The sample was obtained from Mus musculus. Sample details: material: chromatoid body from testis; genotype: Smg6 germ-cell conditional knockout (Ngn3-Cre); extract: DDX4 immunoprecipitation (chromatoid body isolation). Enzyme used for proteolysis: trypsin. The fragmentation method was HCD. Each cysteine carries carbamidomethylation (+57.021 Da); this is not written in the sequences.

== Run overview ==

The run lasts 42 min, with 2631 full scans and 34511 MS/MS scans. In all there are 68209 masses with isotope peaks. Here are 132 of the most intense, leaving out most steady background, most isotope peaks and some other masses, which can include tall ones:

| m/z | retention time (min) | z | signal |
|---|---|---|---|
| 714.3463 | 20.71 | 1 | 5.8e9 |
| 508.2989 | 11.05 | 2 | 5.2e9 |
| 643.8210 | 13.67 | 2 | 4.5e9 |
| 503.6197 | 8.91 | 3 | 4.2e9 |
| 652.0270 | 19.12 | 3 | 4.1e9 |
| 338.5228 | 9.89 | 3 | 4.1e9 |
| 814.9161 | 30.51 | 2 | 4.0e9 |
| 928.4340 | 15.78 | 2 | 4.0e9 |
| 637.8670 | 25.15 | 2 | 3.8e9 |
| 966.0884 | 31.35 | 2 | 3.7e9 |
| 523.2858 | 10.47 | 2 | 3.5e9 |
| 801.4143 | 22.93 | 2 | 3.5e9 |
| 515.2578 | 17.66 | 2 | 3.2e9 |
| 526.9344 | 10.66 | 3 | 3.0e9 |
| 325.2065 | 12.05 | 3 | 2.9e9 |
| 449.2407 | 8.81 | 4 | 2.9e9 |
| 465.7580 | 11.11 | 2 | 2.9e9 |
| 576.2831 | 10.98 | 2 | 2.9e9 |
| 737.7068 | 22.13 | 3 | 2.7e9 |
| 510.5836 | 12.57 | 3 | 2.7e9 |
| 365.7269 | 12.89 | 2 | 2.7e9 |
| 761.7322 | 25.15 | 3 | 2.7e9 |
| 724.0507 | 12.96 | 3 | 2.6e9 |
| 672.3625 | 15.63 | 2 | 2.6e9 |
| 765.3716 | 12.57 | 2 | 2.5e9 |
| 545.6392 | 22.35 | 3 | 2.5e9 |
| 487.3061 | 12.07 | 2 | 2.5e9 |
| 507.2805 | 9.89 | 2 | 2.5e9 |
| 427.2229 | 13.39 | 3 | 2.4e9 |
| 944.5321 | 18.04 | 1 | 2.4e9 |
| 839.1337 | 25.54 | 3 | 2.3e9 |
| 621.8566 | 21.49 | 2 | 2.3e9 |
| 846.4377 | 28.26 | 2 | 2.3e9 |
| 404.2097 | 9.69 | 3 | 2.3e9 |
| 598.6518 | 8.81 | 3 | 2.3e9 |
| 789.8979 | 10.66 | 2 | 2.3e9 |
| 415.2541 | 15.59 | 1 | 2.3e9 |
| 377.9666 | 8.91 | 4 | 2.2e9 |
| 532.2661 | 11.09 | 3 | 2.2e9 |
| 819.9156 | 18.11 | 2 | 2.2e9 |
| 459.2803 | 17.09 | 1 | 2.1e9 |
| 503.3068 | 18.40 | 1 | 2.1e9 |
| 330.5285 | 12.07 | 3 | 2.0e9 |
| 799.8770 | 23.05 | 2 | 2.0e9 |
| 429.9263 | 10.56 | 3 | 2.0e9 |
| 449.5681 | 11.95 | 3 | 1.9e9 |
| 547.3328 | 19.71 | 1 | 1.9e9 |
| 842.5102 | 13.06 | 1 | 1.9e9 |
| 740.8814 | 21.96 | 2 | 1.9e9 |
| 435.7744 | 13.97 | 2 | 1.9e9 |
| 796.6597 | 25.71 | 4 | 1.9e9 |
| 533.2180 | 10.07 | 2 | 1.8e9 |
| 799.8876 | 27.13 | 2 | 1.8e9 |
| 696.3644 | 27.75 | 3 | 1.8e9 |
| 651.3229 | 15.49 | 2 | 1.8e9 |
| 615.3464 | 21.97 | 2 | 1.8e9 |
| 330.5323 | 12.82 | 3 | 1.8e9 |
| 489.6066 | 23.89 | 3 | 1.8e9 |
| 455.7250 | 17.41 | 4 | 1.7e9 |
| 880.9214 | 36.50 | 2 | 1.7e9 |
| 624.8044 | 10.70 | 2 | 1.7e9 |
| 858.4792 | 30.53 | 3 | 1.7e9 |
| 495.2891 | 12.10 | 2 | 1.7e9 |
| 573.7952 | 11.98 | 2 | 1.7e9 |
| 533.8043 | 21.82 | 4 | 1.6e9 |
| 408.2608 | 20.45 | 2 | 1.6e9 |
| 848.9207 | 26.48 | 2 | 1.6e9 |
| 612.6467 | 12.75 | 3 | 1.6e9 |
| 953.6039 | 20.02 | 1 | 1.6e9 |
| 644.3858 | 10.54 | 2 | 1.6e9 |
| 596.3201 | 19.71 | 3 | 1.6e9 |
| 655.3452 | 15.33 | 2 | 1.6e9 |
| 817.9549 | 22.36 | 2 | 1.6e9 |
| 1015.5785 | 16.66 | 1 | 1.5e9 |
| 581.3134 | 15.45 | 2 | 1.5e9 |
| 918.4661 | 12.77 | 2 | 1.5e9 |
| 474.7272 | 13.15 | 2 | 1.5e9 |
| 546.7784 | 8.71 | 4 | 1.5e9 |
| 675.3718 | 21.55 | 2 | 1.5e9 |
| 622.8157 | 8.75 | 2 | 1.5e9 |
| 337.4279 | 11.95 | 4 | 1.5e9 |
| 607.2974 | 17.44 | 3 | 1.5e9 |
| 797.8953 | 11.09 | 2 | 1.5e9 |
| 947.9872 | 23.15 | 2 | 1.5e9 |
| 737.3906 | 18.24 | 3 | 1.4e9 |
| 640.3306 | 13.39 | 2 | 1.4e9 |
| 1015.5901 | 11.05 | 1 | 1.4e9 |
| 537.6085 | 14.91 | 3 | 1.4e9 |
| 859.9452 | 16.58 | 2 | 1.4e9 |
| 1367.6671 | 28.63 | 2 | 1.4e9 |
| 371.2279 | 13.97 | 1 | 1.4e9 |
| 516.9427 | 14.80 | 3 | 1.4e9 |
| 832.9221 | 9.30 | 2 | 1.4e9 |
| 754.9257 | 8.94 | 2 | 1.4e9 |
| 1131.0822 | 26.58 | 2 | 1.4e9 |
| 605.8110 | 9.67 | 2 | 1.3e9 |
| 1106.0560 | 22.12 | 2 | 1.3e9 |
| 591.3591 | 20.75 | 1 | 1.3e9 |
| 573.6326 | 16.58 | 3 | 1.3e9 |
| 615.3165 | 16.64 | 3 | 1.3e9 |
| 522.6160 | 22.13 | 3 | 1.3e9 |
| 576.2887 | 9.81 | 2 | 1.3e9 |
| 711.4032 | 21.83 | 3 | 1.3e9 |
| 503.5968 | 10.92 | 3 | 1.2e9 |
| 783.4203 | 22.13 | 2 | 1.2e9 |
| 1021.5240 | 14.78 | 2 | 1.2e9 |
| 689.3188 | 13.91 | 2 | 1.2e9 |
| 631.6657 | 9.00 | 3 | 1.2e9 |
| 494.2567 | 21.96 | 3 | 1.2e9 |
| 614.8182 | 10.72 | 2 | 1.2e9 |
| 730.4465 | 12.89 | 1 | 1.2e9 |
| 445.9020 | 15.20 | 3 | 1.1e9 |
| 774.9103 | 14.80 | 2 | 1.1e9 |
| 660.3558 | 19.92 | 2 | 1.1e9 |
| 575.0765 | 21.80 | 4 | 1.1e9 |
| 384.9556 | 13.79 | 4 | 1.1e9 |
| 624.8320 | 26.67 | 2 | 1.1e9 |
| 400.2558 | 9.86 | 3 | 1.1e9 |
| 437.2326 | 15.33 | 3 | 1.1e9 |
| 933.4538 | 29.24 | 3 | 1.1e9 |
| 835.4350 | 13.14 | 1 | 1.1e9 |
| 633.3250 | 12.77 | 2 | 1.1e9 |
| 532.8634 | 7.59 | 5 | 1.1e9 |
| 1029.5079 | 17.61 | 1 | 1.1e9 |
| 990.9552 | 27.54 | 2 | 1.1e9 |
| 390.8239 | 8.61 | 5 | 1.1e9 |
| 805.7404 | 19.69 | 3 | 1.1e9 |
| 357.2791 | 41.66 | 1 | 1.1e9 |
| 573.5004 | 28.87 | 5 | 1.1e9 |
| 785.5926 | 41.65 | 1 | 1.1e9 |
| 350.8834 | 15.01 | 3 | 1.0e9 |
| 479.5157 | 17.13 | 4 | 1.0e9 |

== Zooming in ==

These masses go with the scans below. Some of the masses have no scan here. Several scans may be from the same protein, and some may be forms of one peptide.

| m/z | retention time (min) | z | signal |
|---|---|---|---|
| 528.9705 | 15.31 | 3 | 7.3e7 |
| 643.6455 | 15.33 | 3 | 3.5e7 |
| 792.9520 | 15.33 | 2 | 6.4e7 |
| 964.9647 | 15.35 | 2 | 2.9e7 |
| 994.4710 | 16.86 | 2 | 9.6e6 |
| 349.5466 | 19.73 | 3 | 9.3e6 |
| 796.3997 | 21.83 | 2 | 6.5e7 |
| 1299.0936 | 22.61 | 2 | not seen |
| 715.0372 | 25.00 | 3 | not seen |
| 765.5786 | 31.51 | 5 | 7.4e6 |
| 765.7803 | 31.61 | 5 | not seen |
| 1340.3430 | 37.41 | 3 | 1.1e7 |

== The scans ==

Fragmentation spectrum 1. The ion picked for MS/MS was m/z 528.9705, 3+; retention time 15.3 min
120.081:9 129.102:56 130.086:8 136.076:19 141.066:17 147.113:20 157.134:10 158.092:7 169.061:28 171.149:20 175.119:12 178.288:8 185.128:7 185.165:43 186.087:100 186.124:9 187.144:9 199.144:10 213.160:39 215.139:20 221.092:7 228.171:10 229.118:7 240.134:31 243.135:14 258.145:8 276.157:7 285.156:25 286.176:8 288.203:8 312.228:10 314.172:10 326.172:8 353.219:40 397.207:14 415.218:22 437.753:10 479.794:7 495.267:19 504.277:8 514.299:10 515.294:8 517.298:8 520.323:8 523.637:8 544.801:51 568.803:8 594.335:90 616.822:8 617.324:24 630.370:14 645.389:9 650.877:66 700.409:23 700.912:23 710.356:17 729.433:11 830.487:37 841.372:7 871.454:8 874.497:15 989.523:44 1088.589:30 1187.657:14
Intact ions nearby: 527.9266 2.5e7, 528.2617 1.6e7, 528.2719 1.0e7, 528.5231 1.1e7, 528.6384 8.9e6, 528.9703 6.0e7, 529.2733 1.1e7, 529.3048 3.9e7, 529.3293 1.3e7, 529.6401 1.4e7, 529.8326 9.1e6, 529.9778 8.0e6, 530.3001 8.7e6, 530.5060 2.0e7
Proposed sequence: ANVIVVDTQKQLEK, probability 99%
Protein: Long-chain-fatty-acid--CoA ligase ACSBG1 (Acsbg1, Q99PU5)
Matched peaks: y(1)-H2O 129.10, y(1)-NH3 130.09, y(1) 147.11, a(2) 158.09, b(2)-NH3 169.06, int VV-CO 171.15, int VI-CO 185.17, b(2) 186.09, int VV 199.14, int VI 213.16, int LE-CO 215.14, int LE 243.14, y(2)-H2O 258.15, y(2) 276.16, b(3) 285.16, int VIV 312.23, int VVD 314.17, int VVDT 415.22, y(7)²⁺ 437.75, y(8)²⁺ 495.27, y(4) 517.30, y(9)²⁺ 544.80, y(10)²⁺ 594.34, y(5) 645.39, y(11)²⁺ 650.88, y(12)²⁺ 700.41, y(12)²⁺ iso1 700.91, y(7) 874.50, y(8) 989.52, y(9) 1088.59, y(10) 1187.66

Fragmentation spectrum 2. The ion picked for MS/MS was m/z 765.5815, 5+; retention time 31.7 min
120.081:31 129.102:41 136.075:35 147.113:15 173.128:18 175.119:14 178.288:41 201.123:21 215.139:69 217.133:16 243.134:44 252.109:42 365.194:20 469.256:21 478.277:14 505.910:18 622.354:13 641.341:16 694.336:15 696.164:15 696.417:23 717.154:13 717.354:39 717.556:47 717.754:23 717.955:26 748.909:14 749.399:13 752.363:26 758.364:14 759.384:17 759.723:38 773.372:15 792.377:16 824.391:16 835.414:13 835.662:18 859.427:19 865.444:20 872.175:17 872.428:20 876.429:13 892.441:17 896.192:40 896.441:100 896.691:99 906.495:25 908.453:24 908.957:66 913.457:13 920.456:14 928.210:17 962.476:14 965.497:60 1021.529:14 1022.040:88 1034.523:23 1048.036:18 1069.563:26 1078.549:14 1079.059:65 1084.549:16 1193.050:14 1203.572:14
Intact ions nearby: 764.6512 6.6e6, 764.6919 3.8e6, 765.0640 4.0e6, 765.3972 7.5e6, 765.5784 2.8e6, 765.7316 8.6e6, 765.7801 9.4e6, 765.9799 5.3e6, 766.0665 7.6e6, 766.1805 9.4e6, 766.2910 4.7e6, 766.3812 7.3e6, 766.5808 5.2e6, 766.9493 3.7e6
Proposed sequence: LEPFCTQRPYTVHQMFYEALDKYGNLSALGFK, probability 60%; other, probability 40%
Protein: Long-chain-fatty-acid--CoA ligase ACSBG1 (Acsbg1, Q99PU5), if the peptide is right
Matched peaks: immonium F 120.08, y(1)-H2O 129.10, immonium Y 136.08, y(1) 147.11, a(2) 215.14, b(2) 243.13, y(6) 622.35, y(30)⁵⁺ 717.15, y(30)⁵⁺ iso1 717.35, y(30)⁵⁺ iso2 717.56, y(30)⁵⁺ iso3 717.75, y(14)²⁺ 748.91, y(9) 906.50, y(10) 1069.56

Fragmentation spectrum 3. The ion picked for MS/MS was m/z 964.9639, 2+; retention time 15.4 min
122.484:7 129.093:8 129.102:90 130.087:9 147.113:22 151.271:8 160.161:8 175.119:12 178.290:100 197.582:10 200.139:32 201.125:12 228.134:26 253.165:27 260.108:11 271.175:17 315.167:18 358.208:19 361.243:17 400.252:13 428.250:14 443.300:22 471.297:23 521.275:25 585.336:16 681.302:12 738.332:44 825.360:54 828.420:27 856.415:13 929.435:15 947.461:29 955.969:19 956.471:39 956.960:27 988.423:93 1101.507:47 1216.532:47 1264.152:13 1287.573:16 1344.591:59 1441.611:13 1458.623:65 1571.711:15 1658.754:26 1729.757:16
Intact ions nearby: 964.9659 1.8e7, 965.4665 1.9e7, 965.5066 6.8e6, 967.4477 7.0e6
Proposed sequence: AKASLNGADIYSGCCTLK, probability 99%
Protein: Heterogeneous nuclear ribonucleoprotein L (Hnrnpl, Q8R081)
Matched peaks: y(1)-H2O 129.10, y(1)-NH3 130.09, y(1) 147.11, b(2) 200.14, int SL 201.13, int LN 228.13, b(3)-H2O 253.17, b(3) 271.18, int SLN 315.17, b(4) 358.21, y(3) 361.24, int KASL 400.25, a(5) 443.30, b(5) 471.30, y(4) 521.28, b(6) 585.34, y(5) 681.30, y(6) 738.33, y(7) 825.36, b(9) 828.42, y(17)²⁺ 929.44, p-H2O²⁺ 955.97, p-H2O²⁺ iso1 956.47, y(8) 988.42, y(9) 1101.51, y(10) 1216.53, y(11) 1287.57, y(12) 1344.59, y(13)-NH3 1441.61, y(13) 1458.62, y(14) 1571.71, y(15) 1658.75

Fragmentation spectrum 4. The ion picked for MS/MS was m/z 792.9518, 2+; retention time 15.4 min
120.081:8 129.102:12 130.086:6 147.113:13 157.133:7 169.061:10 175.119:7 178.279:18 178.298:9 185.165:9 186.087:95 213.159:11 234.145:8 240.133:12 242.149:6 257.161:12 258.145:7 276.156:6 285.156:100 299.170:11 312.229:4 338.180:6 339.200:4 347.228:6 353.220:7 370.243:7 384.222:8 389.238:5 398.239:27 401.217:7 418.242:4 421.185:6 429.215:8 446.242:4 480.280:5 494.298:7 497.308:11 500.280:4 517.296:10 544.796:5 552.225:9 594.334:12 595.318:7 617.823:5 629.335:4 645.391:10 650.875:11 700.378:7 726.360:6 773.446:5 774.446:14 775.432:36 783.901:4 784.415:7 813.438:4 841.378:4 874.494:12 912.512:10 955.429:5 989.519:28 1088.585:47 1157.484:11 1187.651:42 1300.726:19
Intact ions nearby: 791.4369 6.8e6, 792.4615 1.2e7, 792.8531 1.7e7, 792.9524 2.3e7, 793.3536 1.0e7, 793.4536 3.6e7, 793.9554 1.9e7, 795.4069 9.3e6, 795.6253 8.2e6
Same neutral mass as scan 1, in a different charge state and at about the same time. The peaks in common include that scan's y(5), y(7), y(8), y(9), y(9)²⁺, y(10), y(10)²⁺ and y(11)²⁺.
Proposed sequence: ANVIVVDTQKQLEK, probability 99%
Protein: Long-chain-fatty-acid--CoA ligase ACSBG1 (Acsbg1, Q99PU5)
Matched peaks: y(1)-H2O 129.10, y(1)-NH3 130.09, y(1) 147.11, b(2)-NH3 169.06, int VI-CO 185.17, b(2) 186.09, int VI 213.16, int QL 242.15, a(3) 257.16, y(2)-H2O 258.15, y(2) 276.16, b(3) 285.16, int VIV 312.23, a(4) 370.24, y(3) 389.24, b(4) 398.24, b(5)-NH3 480.28, b(5) 497.31, y(4) 517.30, y(9)²⁺ 544.80, y(10)²⁺ 594.33, y(5) 645.39, y(11)²⁺ 650.88, y(6) 773.45, y(7) 874.49, y(8) 989.52, y(9) 1088.59, y(10) 1187.65, y(11) 1300.73

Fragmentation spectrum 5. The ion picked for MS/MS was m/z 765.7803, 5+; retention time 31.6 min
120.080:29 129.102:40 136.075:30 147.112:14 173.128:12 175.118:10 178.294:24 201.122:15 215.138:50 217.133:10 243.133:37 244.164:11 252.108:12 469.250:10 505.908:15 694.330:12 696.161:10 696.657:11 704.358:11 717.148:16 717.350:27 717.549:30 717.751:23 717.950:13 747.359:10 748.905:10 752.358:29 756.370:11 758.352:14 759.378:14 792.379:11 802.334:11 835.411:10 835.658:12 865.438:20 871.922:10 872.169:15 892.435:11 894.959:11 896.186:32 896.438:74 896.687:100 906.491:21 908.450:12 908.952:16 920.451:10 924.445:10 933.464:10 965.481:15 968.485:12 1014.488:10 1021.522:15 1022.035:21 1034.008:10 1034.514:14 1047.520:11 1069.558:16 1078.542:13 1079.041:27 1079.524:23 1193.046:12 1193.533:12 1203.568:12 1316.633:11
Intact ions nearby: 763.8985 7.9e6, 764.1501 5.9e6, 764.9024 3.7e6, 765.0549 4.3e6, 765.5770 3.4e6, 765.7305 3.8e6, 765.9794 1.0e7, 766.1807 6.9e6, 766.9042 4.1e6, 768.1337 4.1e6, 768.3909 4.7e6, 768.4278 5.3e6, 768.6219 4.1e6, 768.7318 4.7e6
Proposed sequence: LEPFCTQRPYTVHQMFYEALDKYGNLSALGFK with an M+1 precursor, probability 90%
Protein: Long-chain-fatty-acid--CoA ligase ACSBG1 (Acsbg1, Q99PU5)
Matched peaks: immonium F 120.08, y(1)-H2O 129.10, immonium Y 136.08, y(1) 147.11, a(2) 215.14, b(2) 243.13, b(4)-H2O 469.25, y(30)⁵⁺ 717.15, y(30)⁵⁺ iso1 717.35, y(30)⁵⁺ iso2 717.55, y(30)⁵⁺ iso3 717.75, y(14)²⁺ 748.91, y(16)²⁺ 894.96, y(9) 906.49, y(17)²⁺ 968.49, b(8)-H2O 1014.49, y(18)²⁺ 1034.01, y(18)²⁺ iso1 1034.51, y(10) 1069.56

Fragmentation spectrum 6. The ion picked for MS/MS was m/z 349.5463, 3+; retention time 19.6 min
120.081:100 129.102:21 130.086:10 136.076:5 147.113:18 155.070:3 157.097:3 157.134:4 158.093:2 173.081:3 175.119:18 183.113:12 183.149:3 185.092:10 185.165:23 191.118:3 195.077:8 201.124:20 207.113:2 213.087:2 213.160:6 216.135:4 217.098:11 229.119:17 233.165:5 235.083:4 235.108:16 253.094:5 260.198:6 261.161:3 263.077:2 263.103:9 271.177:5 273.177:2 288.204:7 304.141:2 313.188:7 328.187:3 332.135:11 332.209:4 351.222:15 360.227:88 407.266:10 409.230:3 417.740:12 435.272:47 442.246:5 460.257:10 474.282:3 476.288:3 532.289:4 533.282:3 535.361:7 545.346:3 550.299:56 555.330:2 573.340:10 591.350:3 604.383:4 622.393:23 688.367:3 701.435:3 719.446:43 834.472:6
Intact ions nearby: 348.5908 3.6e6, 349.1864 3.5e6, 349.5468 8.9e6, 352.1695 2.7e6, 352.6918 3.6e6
Proposed sequence: VLDPSKFLK, probability 99%
Protein: Eukaryotic translation initiation factor 4 gamma 3 (Eif4g3, Q80XI3)
Matched peaks: immonium F 120.08, y(1)-H2O 129.10, y(1)-NH3 130.09, y(1) 147.11, int PS-CO 157.10, int PS 185.09, a(2) 185.17, int LD-CO 201.12, int DP 213.09, b(2) 213.16, int SK 216.14, int LD 229.12, int FL-CO 233.17, y(2) 260.20, int FL 261.16, int PSK 313.19, b(3) 328.19, y(6)-H2O²⁺ 351.22, y(6)²⁺ 360.23, y(3) 407.27, y(7)-NH3²⁺ 409.23, y(7)²⁺ 417.74, b(8)-NH3²⁺ 442.25, int PSKF 460.26, y(8)²⁺ 474.28, int SKFL 476.29, y(4) 535.36, int PSKFL 573.34, y(5)-H2O 604.38, y(5) 622.39, y(6)-H2O 701.44, y(6) 719.45, y(7) 834.47

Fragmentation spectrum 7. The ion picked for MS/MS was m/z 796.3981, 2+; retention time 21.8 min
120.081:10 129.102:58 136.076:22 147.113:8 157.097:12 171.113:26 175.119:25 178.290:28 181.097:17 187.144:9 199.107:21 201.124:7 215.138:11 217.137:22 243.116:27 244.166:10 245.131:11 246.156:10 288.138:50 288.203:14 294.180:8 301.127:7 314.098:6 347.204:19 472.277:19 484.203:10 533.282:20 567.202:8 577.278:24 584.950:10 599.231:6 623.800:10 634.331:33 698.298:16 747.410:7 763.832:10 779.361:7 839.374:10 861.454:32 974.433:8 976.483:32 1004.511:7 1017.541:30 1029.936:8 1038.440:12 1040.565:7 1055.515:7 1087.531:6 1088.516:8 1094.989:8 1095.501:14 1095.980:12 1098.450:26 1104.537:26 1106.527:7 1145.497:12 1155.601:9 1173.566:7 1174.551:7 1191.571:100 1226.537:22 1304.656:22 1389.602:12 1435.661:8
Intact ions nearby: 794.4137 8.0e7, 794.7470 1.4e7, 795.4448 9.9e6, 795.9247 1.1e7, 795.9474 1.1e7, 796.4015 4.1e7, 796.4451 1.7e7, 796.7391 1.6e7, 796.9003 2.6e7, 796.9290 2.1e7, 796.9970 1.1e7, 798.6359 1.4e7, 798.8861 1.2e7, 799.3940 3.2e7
Proposed sequence: GVMLSQDNITWTAR, probability 99%
Protein: Long-chain-fatty-acid--CoA ligase ACSBG1 (Acsbg1, Q99PU5)
Matched peaks: a(2) 129.10, b(2) 157.10, y(1) 175.12, int IT-CO 187.14, int LS 201.12, int IT 215.14, int ML-CO 217.14, int ML 245.13, y(2) 246.16, b(3) 288.14, y(3) 347.20, y(4) 533.28, y(5) 634.33, y(6) 747.41, y(7) 861.45, y(8) 976.48, y(9) 1104.54, y(10)-H2O 1173.57, y(10)-NH3 1174.55, y(10) 1191.57, y(11) 1304.66

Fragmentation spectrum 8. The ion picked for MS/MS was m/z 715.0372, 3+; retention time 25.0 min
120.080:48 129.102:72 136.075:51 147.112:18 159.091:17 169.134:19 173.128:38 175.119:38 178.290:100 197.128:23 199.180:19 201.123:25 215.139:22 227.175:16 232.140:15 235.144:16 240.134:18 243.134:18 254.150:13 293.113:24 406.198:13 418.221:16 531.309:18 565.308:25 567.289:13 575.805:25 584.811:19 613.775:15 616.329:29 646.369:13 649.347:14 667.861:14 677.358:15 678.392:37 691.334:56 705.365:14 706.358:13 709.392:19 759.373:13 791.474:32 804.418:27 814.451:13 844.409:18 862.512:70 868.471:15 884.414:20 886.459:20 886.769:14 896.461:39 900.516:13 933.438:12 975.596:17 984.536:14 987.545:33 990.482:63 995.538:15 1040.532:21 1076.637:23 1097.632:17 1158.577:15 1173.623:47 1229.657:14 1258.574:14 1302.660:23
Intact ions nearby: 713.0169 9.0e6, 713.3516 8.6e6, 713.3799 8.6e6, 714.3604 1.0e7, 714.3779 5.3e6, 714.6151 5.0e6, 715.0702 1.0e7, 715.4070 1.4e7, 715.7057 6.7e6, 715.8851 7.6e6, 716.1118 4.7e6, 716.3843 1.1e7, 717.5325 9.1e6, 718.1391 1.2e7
Proposed sequence: VKLVNQDADGIGEICLWGR, probability 90%
Protein: Long-chain-fatty-acid--CoA ligase ACSBG1 (Acsbg1, Q99PU5)
Matched peaks: immonium W 159.09, y(1) 175.12, y(2) 232.14, y(3) 418.22, y(4) 531.31, y(5) 691.33, y(6) 804.42, y(8) 990.48, b(10) 1040.53

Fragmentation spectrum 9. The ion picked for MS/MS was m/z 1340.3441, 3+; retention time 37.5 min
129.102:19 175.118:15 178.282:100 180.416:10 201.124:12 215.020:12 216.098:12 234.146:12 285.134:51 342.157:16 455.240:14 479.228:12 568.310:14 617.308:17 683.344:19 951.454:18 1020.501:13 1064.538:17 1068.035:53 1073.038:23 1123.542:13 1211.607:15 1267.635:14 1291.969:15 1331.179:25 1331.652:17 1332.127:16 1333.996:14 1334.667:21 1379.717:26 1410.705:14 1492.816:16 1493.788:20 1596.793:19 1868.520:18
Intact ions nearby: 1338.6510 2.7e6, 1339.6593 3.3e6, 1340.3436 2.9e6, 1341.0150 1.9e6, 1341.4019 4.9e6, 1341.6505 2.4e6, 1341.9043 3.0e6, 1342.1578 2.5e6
Proposed sequence: FHGILDQGEGVLIIFDEPPVDKTYEAALETIQNMSK with an M+1 precursor, probability 90%
Protein: 26S proteasome non-ATPase regulatory subunit 11 (Psmd11, Q8BG32)
Matched peaks: y(1)-H2O 129.10, y(2) 234.15, b(2) 285.13, b(3) 342.16, b(4) 455.24, y(4) 479.23, b(6) 683.34, y(19)²⁺ 1068.04, y(20)-H2O²⁺ 1123.54, p-H2O³⁺ 1334.00, y(12) 1334.67, b(13) 1379.72, b(14) 1492.82

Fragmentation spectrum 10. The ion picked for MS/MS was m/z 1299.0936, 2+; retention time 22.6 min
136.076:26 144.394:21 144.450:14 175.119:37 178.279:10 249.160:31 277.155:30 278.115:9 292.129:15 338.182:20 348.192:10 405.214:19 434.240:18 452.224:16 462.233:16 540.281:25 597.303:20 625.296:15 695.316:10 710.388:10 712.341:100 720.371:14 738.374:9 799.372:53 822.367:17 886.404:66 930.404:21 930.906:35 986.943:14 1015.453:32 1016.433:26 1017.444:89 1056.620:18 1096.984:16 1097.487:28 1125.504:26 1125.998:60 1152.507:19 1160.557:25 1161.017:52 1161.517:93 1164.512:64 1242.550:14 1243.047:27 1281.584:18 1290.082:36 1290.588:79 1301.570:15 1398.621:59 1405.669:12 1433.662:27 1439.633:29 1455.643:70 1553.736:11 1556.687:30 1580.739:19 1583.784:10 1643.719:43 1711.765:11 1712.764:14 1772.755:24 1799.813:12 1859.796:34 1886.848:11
Proposed sequence: LYAGYGLSESTGPHFMSSPYNYR, probability 99%
Protein: Long-chain-fatty-acid--CoA ligase ACSBG1 (Acsbg1, Q99PU5)
Matched peaks: immonium Y 136.08, y(1) 175.12, a(2) 249.16, b(2) 277.16, int YN 278.12, int YAG 292.13, y(2) 338.18, b(3) 348.19, b(4) 405.21, y(3) 452.22, a(6) 597.30, b(6) 625.30, y(5)-NH3 695.32, a(7) 710.39, y(5) 712.34, b(7)-H2O 720.37, b(7) 738.37, y(6) 799.37, y(14)²⁺ 822.37, y(7) 886.40, y(16)²⁺ 930.40, y(16)²⁺ iso1 930.91, y(17)²⁺ 986.94, y(18)²⁺ 1015.45, y(8) 1017.44, y(19)²⁺ 1096.98, y(19)²⁺ iso1 1097.49, y(20)²⁺ 1125.50, y(20)²⁺ iso1 1126.00, y(21)-NH3²⁺ 1152.51, y(21)²⁺ 1161.02, y(21)²⁺ iso1 1161.52, y(9) 1164.51, y(22)²⁺ 1242.55, y(22)²⁺ iso1 1243.05, p-H2O²⁺ 1290.08, p-NH3²⁺ 1290.59, y(10) 1301.57, y(11) 1398.62, a(14) 1405.67, b(14) 1433.66, y(12) 1455.64, y(13) 1556.69, b(15) 1580.74, y(14) 1643.72, b(16) 1711.77, b(16) iso1 1712.76, y(15) 1772.76, y(16) 1859.80

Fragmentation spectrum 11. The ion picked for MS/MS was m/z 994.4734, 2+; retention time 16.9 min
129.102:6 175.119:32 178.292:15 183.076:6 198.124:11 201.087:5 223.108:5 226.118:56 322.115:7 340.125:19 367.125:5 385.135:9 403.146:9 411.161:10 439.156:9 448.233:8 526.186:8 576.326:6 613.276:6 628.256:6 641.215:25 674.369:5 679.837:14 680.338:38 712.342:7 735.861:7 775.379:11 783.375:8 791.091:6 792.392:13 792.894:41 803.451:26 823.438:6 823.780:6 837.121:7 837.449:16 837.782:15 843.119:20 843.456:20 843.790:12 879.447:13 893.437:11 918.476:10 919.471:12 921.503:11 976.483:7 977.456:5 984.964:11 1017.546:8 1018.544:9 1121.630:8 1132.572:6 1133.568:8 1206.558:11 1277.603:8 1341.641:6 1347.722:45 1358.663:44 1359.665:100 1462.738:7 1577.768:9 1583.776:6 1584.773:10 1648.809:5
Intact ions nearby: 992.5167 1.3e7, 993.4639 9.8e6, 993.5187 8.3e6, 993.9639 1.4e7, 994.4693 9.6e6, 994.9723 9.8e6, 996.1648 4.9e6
Proposed sequence: DSHADDPESIKTQELFR, probability 99%
Protein: Eukaryotic translation initiation factor 4 gamma 3 (Eif4g3, Q80XI3)
Matched peaks: y(1) 175.12, b(3)-H2O 322.12, b(3) 340.13, b(4) 411.16, int HADD 439.16, b(5) 526.19, b(6) 641.22, y(11)²⁺ 674.37, y(15)²⁺ 893.44, y(7) 921.50, y(9) 1121.63, y(11) 1347.72, y(12) 1462.74, y(13) 1577.77, y(14) 1648.81
Probable co-eluting peptide: EASDPQPEDVDGGLKSWR (2+, m/z 993.46): b(2) 201.09, b(4) 403.15, y(4) 576.33, b(6) 628.26, y(7) 803.45, y(8) 918.48, y(9) 1017.55, y(10) 1132.57, y(12) 1358.66, y(14) 1583.78

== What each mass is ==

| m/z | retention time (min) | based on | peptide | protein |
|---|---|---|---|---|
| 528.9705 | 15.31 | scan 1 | ANVIVVDTQKQLEK | Acsbg1 |
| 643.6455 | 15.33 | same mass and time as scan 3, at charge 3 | AKASLNGADIYSGCCTLK | Hnrnpl |
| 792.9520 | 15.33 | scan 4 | ANVIVVDTQKQLEK | Acsbg1 |
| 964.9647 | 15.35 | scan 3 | AKASLNGADIYSGCCTLK | Hnrnpl |
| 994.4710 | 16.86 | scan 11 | DSHADDPESIKTQELFR | Eif4g3 |
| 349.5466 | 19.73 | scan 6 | VLDPSKFLK | Eif4g3 |
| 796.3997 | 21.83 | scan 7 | GVMLSQDNITWTAR | Acsbg1 |
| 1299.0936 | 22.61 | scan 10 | LYAGYGLSESTGPHFMSSPYNYR | Acsbg1 |
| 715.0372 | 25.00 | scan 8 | VKLVNQDADGIGEICLWGR | Acsbg1 |
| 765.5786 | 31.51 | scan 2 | LEPFCTQRPYTVHQMFYEALDKYGNLSALGFK (uncertain) | Acsbg1, if the peptide is right |
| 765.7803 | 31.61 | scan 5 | LEPFCTQRPYTVHQMFYEALDKYGNLSALGFK with an M+1 precursor | Acsbg1 |
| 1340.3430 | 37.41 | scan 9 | FHGILDQGEGVLIIFDEPPVDKTYEAALETIQNMSK with an M+1 precursor | Psmd11 |

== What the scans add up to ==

- Scans 1, 4, 5, 7, 8 and 10: 5 peptides of Long-chain-fatty-acid--CoA ligase ACSBG1 (Acsbg1, Q99PU5). These scans cover residues 91-122, 202-215, 288-301, 467-489 and 502-520 of its 721 residues. Scan 2 may belong here too.
- Scans 6 and 11: 2 peptides of Eukaryotic translation initiation factor 4 gamma 3 (Eif4g3, Q80XI3). These scans cover residues 735-751 and 1041-1049 of its 1579 residues.